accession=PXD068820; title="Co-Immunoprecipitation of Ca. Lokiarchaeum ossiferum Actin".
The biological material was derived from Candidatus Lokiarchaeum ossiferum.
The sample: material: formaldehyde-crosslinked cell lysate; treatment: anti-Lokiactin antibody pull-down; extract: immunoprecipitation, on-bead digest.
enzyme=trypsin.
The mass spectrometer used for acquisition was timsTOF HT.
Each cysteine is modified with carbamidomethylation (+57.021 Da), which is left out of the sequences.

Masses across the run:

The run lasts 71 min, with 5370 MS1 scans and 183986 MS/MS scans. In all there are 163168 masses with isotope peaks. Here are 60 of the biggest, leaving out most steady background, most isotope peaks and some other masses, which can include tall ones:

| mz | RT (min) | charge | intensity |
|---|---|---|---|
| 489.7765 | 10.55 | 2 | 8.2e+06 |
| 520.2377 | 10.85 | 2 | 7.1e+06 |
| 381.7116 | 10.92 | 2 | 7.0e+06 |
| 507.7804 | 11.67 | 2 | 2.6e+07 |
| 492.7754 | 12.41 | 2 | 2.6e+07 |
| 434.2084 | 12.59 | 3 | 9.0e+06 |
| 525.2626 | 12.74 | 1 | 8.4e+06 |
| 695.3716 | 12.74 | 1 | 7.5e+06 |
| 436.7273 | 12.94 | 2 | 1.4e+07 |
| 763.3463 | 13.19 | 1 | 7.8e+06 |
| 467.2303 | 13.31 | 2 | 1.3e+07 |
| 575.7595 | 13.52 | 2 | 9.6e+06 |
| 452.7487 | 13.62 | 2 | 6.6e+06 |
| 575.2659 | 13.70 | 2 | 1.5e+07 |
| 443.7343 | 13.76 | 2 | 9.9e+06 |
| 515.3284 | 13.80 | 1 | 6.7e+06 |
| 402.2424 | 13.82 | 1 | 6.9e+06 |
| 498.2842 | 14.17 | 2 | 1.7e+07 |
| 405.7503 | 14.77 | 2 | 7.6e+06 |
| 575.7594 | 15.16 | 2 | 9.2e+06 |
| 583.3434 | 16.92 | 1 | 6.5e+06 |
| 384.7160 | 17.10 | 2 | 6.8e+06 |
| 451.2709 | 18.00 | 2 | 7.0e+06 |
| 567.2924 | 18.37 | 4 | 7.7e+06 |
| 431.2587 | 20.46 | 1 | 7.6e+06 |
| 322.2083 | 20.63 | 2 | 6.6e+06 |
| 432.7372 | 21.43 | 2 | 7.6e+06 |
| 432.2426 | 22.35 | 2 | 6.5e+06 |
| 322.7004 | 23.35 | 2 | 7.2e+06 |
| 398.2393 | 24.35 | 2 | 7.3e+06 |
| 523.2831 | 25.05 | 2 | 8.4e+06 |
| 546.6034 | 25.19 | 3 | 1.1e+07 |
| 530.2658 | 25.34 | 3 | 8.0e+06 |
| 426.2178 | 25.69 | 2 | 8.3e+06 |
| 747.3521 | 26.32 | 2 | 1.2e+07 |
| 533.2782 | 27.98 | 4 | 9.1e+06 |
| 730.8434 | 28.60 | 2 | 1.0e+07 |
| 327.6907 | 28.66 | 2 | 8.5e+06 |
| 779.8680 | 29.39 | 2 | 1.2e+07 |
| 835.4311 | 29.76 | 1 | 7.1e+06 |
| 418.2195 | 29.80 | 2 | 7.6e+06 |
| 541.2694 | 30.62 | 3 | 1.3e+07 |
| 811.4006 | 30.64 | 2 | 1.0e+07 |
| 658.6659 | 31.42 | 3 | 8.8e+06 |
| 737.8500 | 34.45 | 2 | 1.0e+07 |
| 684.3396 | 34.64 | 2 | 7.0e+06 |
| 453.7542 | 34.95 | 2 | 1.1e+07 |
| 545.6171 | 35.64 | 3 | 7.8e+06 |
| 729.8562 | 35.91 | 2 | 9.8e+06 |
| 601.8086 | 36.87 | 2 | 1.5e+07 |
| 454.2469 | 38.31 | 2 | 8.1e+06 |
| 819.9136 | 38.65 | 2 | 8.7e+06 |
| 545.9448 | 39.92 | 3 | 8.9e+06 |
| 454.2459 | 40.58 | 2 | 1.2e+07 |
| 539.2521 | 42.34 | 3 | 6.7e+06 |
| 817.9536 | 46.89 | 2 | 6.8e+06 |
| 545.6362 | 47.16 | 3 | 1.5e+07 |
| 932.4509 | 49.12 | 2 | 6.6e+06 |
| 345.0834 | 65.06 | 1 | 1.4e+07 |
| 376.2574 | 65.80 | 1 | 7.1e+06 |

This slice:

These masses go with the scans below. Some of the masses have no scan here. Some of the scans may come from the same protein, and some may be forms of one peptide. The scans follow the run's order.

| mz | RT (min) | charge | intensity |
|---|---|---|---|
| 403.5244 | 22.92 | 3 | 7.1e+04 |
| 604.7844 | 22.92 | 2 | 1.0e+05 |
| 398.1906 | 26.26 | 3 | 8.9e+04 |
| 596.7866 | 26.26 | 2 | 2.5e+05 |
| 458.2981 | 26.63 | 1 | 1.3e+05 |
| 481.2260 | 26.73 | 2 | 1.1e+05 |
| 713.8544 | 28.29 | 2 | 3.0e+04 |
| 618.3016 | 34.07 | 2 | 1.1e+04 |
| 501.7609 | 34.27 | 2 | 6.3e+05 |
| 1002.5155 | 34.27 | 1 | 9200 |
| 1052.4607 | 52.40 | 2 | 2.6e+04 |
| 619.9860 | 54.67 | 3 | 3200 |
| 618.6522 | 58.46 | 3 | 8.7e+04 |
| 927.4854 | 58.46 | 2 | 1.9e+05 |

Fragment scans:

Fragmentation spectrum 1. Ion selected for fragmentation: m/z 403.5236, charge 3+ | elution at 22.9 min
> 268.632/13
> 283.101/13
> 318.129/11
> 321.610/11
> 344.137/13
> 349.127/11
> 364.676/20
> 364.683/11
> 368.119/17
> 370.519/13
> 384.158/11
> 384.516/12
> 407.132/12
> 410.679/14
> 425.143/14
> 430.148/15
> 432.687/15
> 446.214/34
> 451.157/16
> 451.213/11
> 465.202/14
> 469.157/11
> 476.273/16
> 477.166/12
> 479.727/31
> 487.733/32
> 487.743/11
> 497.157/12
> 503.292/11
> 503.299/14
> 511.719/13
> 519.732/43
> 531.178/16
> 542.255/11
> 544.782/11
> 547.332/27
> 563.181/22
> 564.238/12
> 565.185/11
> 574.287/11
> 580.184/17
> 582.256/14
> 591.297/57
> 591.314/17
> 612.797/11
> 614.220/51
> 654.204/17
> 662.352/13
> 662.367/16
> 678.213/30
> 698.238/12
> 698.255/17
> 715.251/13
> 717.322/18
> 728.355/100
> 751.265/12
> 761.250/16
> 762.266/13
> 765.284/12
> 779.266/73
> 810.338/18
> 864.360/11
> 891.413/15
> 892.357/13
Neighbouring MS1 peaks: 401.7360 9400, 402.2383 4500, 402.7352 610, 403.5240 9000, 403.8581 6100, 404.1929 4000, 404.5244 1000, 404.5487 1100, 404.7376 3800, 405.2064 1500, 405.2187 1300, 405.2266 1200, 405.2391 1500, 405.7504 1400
Candidate: GIM[+15.9949]YHDDTIK - 0.70; GIM[+15.9949]YHDESIK - 0.25
The evidence is split between these peptides.
Fragment assignments (top candidate): y(6) = 728.36, y(5) = 591.30, y(8) 2+ = 519.73, y(7) 2+ = 446.21, y(8)-CH4SO 2+ = 487.73, int(HDD) = 368.12, y(4) = 476.27, y(7) = 891.41, y(9) 3+ = 384.52, y(6) 2+ = 364.68

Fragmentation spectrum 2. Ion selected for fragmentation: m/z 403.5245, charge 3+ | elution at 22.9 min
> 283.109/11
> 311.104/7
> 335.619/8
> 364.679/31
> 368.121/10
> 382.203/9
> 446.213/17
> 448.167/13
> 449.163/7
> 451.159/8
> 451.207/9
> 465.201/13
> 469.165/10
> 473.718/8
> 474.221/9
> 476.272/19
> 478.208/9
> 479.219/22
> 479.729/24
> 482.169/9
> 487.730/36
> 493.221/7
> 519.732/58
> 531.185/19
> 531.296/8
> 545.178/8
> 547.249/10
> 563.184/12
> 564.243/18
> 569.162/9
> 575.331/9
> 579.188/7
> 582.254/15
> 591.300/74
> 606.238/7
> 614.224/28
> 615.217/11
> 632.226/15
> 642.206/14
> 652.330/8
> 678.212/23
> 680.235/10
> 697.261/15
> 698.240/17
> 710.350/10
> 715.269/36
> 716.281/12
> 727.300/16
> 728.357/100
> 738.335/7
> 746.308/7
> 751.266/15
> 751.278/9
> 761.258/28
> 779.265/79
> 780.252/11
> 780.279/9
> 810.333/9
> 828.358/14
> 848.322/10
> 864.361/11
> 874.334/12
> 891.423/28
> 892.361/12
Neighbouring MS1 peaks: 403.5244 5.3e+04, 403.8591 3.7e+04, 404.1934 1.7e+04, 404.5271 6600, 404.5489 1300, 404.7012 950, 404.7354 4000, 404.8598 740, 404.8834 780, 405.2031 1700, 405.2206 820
Candidate: GIM[+15.9949]YHDDTIK - 0.90; GIM[+15.9949]YHDESIK - 0.10
The evidence is split between these peptides.
Fragment assignments (top candidate): y(6) = 728.36, y(5) = 591.30, y(8) 2+ = 519.73, y(8)-CH4SO 2+ = 487.73, y(6) 2+ = 364.68, y(7) = 891.42, int(YHDD) = 531.19, y(4) = 476.27, y(7) 2+ = 446.21, int(M[+15.9949]YH) = 448.17, int(HDDT) = 469.17, int(HDD) = 368.12, y(6)-H2O = 710.35, b(7) = 848.32

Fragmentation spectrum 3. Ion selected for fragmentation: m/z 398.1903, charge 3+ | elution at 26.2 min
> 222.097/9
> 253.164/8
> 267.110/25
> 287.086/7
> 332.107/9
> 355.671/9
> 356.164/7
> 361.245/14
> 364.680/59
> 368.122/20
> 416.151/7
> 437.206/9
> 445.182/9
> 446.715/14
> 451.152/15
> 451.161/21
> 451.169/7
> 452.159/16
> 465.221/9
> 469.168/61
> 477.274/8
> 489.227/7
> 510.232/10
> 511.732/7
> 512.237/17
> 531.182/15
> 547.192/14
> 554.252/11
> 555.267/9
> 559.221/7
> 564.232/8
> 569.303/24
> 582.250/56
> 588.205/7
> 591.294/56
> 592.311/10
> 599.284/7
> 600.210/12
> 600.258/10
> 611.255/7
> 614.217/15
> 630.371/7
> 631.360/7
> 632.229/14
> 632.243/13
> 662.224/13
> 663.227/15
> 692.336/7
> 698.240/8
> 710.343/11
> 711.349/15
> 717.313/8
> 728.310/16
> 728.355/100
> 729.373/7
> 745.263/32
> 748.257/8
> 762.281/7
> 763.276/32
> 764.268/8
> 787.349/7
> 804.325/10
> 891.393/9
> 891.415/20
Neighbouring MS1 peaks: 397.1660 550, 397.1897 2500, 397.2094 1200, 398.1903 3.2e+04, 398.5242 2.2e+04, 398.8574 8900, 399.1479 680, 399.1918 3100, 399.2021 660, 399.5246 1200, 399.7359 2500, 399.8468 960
Against scan 2, the neutral mass is about 16.00 Da lighter. The peaks in common include that scan's y(5), y(6), y(6) 2+ and y(7). Moved by the same mass, divided by the ion's charge: that scan's y(8) 2+ to 511.73.
Candidate: GIMYHDDTIK - 0.90; GIMYHDESIK - 0.05
The evidence is split between these peptides.
Fragment assignments (top candidate): y(6) = 728.36, int(HDDT) = 469.17, y(6) 2+ = 364.68, y(5) = 591.29, y(7) = 891.42, int(HDD) = 368.12, int(YHDD) = 531.18, int(MYHD) = 547.19, y(3) = 361.25, y(6)-H2O = 710.34, y(7)-H2O 2+ = 437.21, b(4) = 465.22, int(DDT) = 332.11, y(6)-H2O 2+ = 355.67, b(6) = 717.31, y(8) 2+ = 511.73, y(6)-NH3 2+ = 356.16

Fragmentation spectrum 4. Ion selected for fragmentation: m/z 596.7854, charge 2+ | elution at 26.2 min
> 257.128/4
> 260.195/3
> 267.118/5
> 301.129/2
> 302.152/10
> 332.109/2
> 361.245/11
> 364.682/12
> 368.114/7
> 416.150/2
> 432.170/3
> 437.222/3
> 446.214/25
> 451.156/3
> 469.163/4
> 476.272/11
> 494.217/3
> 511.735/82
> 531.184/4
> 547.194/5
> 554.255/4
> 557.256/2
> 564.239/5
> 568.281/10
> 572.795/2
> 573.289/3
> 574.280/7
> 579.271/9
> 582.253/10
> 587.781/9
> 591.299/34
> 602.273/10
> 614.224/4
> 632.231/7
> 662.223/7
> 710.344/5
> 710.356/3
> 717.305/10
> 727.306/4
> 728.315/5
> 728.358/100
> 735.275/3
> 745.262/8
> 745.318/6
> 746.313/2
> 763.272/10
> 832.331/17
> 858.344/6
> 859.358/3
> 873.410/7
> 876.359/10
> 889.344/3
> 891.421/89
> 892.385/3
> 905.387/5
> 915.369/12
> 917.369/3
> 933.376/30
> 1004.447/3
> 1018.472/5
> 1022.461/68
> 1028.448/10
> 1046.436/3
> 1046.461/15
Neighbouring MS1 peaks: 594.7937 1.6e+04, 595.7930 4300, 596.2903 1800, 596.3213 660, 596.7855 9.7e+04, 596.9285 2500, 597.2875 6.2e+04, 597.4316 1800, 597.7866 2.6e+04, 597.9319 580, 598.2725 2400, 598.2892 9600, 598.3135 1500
The same neutral mass as scan 3, in a different charge state and at about the same time. The peaks in common include that scan's b(6), y(3), y(5), y(6), y(6) 2+, y(7) and y(8) 2+.
Candidate: GIMYHDDTIK - 0.99
Fragment assignments: y(6) = 728.36, y(7) = 891.42, y(8) 2+ = 511.74, y(8) = 1022.46, y(5) = 591.30, b(8) = 933.38, y(7) 2+ = 446.21, b(7) = 832.33, b(9) = 1046.46, b(8)-H2O = 915.37, y(6) 2+ = 364.68, y(4) = 476.27, y(3) = 361.25, b(5) = 602.27, b(6) = 717.31, y(9) 2+ = 568.28, b(3) = 302.15, b(9)-H2O = 1028.45, prec-H2O 2+ = 587.78, a(5) = 574.28, y(7)-H2O = 873.41, y(6)-H2O = 710.34, int(MYHD) = 547.19, a(8) = 905.39, a(9) = 1018.47, int(YHDD) = 531.18, int(MYH) = 432.17, y(5)-H2O = 573.29, y(8)-H2O = 1004.45, y(2) = 260.20, int(YH) = 301.13, int(DDT) = 332.11

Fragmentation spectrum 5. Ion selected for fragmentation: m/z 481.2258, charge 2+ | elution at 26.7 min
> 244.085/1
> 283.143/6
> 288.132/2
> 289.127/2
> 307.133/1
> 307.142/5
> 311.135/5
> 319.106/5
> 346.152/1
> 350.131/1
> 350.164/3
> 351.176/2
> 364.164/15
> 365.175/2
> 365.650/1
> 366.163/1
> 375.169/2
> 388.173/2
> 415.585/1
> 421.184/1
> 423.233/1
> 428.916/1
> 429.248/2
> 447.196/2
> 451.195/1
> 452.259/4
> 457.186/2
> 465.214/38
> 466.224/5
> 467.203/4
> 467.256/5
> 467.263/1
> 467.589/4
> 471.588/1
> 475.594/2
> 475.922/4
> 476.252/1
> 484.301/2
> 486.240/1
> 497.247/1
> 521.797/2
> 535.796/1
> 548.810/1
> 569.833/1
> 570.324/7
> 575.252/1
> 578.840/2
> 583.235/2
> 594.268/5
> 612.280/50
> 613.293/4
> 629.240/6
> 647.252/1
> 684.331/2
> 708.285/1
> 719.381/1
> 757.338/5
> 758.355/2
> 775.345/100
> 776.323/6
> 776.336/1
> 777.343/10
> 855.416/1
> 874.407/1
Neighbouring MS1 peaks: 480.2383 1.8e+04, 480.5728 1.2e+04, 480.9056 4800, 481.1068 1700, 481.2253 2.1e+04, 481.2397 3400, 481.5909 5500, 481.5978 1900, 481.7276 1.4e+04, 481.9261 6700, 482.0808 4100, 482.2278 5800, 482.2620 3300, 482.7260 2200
Candidate: SVYFTGCK - 0.99
Fragment assignments: y(6) = 775.35, y(5) = 612.28, y(4) = 465.21, y(3) = 364.16, y(6)-H2O = 757.34, y(5)-H2O = 594.27, int(TGC) = 319.11, y(2) = 307.14, b(3) = 350.16, y(4)-H2O = 447.20, y(6) 2+ = 388.17, y(7) = 874.41, b(4) = 497.25, y(3)-H2O = 346.15

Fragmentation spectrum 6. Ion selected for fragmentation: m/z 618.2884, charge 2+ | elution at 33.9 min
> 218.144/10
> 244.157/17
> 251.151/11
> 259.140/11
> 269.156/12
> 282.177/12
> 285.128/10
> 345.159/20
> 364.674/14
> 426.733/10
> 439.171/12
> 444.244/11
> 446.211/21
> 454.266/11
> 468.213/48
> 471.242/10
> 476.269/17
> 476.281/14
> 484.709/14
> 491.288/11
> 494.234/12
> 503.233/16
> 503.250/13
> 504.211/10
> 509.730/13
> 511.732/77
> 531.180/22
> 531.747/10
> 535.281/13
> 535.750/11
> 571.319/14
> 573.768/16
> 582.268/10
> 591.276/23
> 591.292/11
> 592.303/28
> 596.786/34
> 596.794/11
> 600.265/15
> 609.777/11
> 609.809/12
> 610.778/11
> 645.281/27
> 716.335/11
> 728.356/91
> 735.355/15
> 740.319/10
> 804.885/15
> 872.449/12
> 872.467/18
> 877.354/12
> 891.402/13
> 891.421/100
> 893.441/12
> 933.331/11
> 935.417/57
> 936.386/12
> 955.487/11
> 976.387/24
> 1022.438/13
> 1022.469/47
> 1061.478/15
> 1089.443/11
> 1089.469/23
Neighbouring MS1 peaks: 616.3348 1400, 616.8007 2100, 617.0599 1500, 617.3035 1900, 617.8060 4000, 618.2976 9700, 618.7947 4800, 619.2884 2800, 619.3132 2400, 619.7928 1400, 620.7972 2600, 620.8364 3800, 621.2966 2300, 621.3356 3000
Compared with scan 4, this peptide measures about 43.01 Da heavier. Shared peaks include that scan's y(4), y(5), y(6), y(7), y(7) 2+, y(8) and y(8) 2+. Shifted by that mass: scan 4's b(3) to 345.16, b(5) to 645.28, b(8) to 976.39, b(9) to 1089.47.
Candidate: [+43.0058]-GIMYHDDTIK - 0.80
Fragment assignments: y(7) = 891.42, y(6) = 728.36, y(8) 2+ = 511.73, y(8) = 1022.47, b(5) = 645.28, b(8) = 976.39, b(9) = 1089.47, int(YHDD) = 531.18, y(7) 2+ = 446.21, b(3) = 345.16, y(4) = 476.27, a(9) = 1061.48, y(5) = 591.29, prec-NH3 2+ = 609.78

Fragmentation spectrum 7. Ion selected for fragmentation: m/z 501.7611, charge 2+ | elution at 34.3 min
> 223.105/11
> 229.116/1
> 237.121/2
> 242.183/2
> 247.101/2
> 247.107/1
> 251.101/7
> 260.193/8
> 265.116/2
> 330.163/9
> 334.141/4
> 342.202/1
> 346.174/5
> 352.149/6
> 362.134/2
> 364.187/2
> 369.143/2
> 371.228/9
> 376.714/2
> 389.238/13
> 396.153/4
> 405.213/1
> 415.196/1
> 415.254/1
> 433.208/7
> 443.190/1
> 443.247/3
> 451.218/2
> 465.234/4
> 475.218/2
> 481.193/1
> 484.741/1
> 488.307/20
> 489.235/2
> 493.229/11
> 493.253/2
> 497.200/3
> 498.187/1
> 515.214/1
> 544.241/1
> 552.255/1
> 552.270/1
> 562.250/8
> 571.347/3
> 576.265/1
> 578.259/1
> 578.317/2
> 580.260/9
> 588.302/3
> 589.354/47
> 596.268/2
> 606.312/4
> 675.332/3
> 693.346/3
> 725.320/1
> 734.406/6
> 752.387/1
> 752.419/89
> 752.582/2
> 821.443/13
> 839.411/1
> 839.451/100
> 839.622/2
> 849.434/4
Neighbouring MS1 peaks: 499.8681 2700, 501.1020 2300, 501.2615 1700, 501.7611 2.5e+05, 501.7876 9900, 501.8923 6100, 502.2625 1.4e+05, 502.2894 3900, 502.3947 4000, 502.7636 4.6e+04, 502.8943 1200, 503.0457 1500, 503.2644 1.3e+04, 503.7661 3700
Candidate: YSYTVELK - 0.99
Fragment assignments: y(7) = 839.45, y(6) = 752.42, y(5) = 589.35, y(4) = 488.31, y(3) = 389.24, y(7)-H2O = 821.44, a(2) = 223.11, int(YTVE) = 493.23, int(TVE) = 330.16, y(3)-H2O = 371.23, y(2) = 260.19, b(2) = 251.10, int(SYT) = 352.15, y(6)-H2O = 734.41, int(YTV-H2O) = 346.17, int(SYT-H2O) = 334.14, b(3)-H2O = 396.15, y(5)-H2O = 571.35, b(4)-H2O = 497.20, int(TVEL) = 443.25, int(YT) = 265.12, int(YT-CO) = 237.12, y(6) 2+ = 376.71, int(YTV) = 364.19, int(SYTV) = 451.22, prec-NH3 2+ = 493.25, b(5)-H2O = 596.27, int(VE) = 229.12, int(VEL) = 342.20, b(4) = 515.21, int(YT-H2O) = 247.11, b(6)-H2O = 725.32

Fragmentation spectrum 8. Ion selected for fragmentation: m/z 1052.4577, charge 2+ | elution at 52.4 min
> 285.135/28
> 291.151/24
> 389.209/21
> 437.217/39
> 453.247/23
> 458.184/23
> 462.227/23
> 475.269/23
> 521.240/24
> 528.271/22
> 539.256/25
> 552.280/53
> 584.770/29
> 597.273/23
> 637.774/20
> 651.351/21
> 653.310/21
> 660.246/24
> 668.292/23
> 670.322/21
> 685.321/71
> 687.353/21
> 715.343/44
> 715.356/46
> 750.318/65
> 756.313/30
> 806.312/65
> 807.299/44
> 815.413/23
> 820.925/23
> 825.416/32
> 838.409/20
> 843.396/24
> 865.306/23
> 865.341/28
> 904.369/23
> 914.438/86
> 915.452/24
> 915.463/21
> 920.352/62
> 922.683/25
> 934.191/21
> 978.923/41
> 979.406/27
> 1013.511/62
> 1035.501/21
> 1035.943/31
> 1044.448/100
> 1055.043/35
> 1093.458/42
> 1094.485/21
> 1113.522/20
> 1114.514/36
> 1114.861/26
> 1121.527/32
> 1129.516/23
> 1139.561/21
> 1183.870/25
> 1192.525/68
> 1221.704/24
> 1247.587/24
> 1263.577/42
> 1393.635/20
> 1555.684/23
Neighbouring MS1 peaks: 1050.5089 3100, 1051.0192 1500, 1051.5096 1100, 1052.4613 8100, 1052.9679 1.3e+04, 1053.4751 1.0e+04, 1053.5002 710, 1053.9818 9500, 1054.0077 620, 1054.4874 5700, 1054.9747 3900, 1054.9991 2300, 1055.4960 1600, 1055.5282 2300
Candidate: FHDGSDFNADDVVFTFDR - 0.90
Fragment assignments: b(7) = 806.31, b(8) = 920.35, y(17) 2+ = 978.92, y(3) = 437.22, b(2) = 285.14, y(4)-NH3 = 521.24, y(9) = 1113.52

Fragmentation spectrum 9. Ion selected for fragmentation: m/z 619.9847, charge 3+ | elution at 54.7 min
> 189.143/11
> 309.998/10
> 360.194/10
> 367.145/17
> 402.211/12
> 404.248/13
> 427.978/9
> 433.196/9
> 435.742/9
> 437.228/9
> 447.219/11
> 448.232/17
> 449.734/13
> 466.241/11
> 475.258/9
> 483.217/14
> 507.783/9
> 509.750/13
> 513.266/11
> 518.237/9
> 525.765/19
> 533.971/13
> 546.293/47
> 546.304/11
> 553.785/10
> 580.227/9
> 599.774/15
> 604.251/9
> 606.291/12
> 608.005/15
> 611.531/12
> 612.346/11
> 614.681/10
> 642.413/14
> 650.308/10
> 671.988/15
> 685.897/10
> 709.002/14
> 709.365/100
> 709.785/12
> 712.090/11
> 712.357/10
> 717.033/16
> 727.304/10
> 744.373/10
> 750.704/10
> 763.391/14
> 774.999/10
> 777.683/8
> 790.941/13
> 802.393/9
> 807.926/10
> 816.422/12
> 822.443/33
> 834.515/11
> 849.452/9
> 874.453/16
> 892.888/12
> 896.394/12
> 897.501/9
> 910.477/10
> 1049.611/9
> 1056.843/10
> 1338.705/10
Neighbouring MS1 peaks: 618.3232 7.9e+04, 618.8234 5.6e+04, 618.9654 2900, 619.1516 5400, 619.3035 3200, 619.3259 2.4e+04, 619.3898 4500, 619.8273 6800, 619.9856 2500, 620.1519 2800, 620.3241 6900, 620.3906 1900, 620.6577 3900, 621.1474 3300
Candidate: VIDQGVW[+3.9949]AYLYVSNAR - 0.40
Fragment assignments: y(6) = 709.37, y(7) = 822.44, b(6) = 612.35, y(5) = 546.30, b(5) = 513.27, y(3) = 360.19

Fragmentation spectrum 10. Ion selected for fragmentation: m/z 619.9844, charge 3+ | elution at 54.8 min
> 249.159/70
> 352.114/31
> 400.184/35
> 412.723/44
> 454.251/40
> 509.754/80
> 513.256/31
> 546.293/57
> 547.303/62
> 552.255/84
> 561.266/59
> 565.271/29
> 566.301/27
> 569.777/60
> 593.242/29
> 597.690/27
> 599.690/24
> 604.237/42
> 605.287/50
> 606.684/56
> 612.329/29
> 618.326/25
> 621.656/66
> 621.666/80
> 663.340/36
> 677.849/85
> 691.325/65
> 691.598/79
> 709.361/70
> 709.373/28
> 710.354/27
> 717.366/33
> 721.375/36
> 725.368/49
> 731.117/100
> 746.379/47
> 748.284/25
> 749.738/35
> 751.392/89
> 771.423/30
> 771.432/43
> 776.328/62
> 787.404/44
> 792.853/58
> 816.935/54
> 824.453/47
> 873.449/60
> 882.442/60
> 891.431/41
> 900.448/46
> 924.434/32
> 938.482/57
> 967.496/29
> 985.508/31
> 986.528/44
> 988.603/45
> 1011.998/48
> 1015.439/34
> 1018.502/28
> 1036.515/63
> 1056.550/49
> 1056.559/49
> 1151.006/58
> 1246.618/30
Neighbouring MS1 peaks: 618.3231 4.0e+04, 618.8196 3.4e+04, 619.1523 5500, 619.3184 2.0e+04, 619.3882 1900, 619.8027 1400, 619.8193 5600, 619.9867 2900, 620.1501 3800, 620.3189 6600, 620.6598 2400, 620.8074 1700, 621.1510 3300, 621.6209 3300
Candidate: VIDQGVW[+3.9949]AYLYVSNAR - 0.40
Fragment assignments: y(6) = 709.36, b(9) = 1036.52, b(8) = 873.45, y(5) = 546.29, y(9) = 1056.55, y(8) = 985.51, y(10) = 1246.62, b(6) = 612.33, y(8)-H2O = 967.50, b(9)-H2O = 1018.50

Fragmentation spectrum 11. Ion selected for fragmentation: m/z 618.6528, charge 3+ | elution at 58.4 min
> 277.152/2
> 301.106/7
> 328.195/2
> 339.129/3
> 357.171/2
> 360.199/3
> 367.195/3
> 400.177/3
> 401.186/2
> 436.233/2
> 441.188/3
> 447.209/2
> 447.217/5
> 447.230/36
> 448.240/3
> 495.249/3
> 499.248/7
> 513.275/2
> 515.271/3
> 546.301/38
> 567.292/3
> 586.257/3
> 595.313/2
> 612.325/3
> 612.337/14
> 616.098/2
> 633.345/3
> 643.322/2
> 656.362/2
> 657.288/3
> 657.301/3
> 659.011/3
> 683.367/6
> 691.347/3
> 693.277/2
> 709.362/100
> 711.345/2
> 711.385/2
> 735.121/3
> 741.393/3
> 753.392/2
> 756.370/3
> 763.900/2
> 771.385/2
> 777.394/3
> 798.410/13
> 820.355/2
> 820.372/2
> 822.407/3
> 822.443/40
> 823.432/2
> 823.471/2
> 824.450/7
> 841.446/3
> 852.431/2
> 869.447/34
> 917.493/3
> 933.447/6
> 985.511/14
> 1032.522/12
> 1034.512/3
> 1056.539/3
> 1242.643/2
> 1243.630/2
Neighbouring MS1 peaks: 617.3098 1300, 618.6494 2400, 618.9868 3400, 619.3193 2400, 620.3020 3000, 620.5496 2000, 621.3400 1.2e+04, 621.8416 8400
Candidate: VIDQGVWAYLYVSNAR - 0.99
Fragment assignments: y(6) = 709.36, y(7) = 822.44, y(5) = 546.30, y(4) = 447.23, b(8) = 869.45, y(8) = 985.51, b(6) = 612.34, b(7) = 798.41, b(9) = 1032.52, y(9) = 1056.54, y(6)-H2O = 691.35, y(3) = 360.20, b(5)-H2O = 495.25, int(YL) = 277.15, b(5) = 513.28, y(10) = 1242.64, y(13) 2+ = 763.90, b(8)-NH3 = 852.43, b(6)-NH3 = 595.31

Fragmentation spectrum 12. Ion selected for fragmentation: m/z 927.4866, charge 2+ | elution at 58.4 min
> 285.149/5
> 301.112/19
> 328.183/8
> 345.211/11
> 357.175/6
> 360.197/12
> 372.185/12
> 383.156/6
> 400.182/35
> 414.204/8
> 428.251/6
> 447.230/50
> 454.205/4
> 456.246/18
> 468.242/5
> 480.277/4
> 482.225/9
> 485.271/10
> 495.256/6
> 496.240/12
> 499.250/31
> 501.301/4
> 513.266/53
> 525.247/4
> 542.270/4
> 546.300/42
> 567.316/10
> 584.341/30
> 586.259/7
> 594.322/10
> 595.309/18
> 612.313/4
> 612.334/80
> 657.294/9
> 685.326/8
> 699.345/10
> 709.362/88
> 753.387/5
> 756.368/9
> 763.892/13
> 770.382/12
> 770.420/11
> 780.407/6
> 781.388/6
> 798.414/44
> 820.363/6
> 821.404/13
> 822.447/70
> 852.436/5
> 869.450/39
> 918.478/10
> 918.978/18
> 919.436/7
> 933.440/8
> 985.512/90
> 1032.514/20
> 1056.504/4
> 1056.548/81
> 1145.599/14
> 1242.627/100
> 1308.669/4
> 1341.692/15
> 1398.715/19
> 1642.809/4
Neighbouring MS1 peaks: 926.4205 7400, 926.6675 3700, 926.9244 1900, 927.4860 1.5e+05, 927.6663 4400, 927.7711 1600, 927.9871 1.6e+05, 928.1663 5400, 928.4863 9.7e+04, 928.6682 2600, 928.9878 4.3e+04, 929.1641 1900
The same neutral mass as scan 11, in a different charge state and at about the same time. Shared peaks include that scan's y(4), y(5), y(6), y(7), y(8), y(9), y(10) and y(13) 2+.
Candidate: VIDQGVWAYLYVSNAR - 0.99
Fragment assignments: y(10) = 1242.63, y(8) = 985.51, y(6) = 709.36, y(9) = 1056.55, b(6) = 612.33, y(7) = 822.45, b(5) = 513.27, y(4) = 447.23, b(7) = 798.41, y(5) = 546.30, b(8) = 869.45, int(DQGV) = 400.18, a(6) = 584.34, b(9) = 1032.51, y(12) = 1398.72, int(DQG) = 301.11, prec-H2O 2+ isotope = 918.98, b(4) = 456.25, b(6)-NH3 = 595.31, y(11) = 1341.69, b(10) = 1145.60, y(13) 2+ = 763.89, y(14) 2+ = 821.40, b(5)-NH3 = 496.24, y(3) = 360.20, int(VSNA) = 372.19, a(7) = 770.42, prec-H2O 2+ = 918.48, a(5) = 485.27, b(6)-H2O = 594.32, b(3) = 328.18, b(7)-NH3 = 781.39, a(4) = 428.25, b(5)-H2O = 495.26, b(7)-H2O = 780.41, int(IDQ) = 357.18, b(11) = 1308.67

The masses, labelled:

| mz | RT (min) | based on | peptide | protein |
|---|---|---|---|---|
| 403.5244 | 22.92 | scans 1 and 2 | GIM[+15.9949]YHDDTIK | Solute-binding protein family 5 domain-containing protein (A0ABY6HPX9) |
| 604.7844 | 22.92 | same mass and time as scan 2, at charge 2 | GIM[+15.9949]YHDDTIK | Solute-binding protein family 5 domain-containing protein (A0ABY6HPX9) |
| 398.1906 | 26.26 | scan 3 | GIMYHDDTIK | Solute-binding protein family 5 domain-containing protein (A0ABY6HPX9) |
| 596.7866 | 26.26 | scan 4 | GIMYHDDTIK | Solute-binding protein family 5 domain-containing protein (A0ABY6HPX9) |
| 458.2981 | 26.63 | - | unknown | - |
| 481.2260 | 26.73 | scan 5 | SVYFTGCK | Solute-binding protein family 5 domain-containing protein (A0ABY6HPX9) |
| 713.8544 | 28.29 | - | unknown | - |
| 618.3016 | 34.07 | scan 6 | [+43.0058]-GIMYHDDTIK (uncertain) | Solute-binding protein family 5 domain-containing protein (A0ABY6HPX9), if the peptide is right |
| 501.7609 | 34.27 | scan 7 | YSYTVELK | Solute-binding protein family 5 domain-containing protein (A0ABY6HPX9) |
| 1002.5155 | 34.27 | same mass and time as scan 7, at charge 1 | YSYTVELK | Solute-binding protein family 5 domain-containing protein (A0ABY6HPX9) |
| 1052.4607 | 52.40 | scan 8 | FHDGSDFNADDVVFTFDR | Solute-binding protein family 5 domain-containing protein (A0ABY6HPX9) |
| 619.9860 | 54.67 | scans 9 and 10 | VIDQGVW[+3.9949]AYLYVSNAR (only a guess) | Solute-binding protein family 5 domain-containing protein (A0ABY6HPX9), if the peptide is right |
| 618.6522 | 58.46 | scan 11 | VIDQGVWAYLYVSNAR | Solute-binding protein family 5 domain-containing protein (A0ABY6HPX9) |
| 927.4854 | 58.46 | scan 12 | VIDQGVWAYLYVSNAR | Solute-binding protein family 5 domain-containing protein (A0ABY6HPX9) |

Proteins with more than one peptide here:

- Scans 2, 3, 4, 5, 7, 8, 11 and 12: 5 peptides of Solute-binding protein family 5 domain-containing protein (NEF87_000722, A0ABY6HPX9). These scans cover residues 99-106, 111-128, 345-354 and 522-545 of its 596 residues. Scans 1, 6, 9 and 10 may belong here too.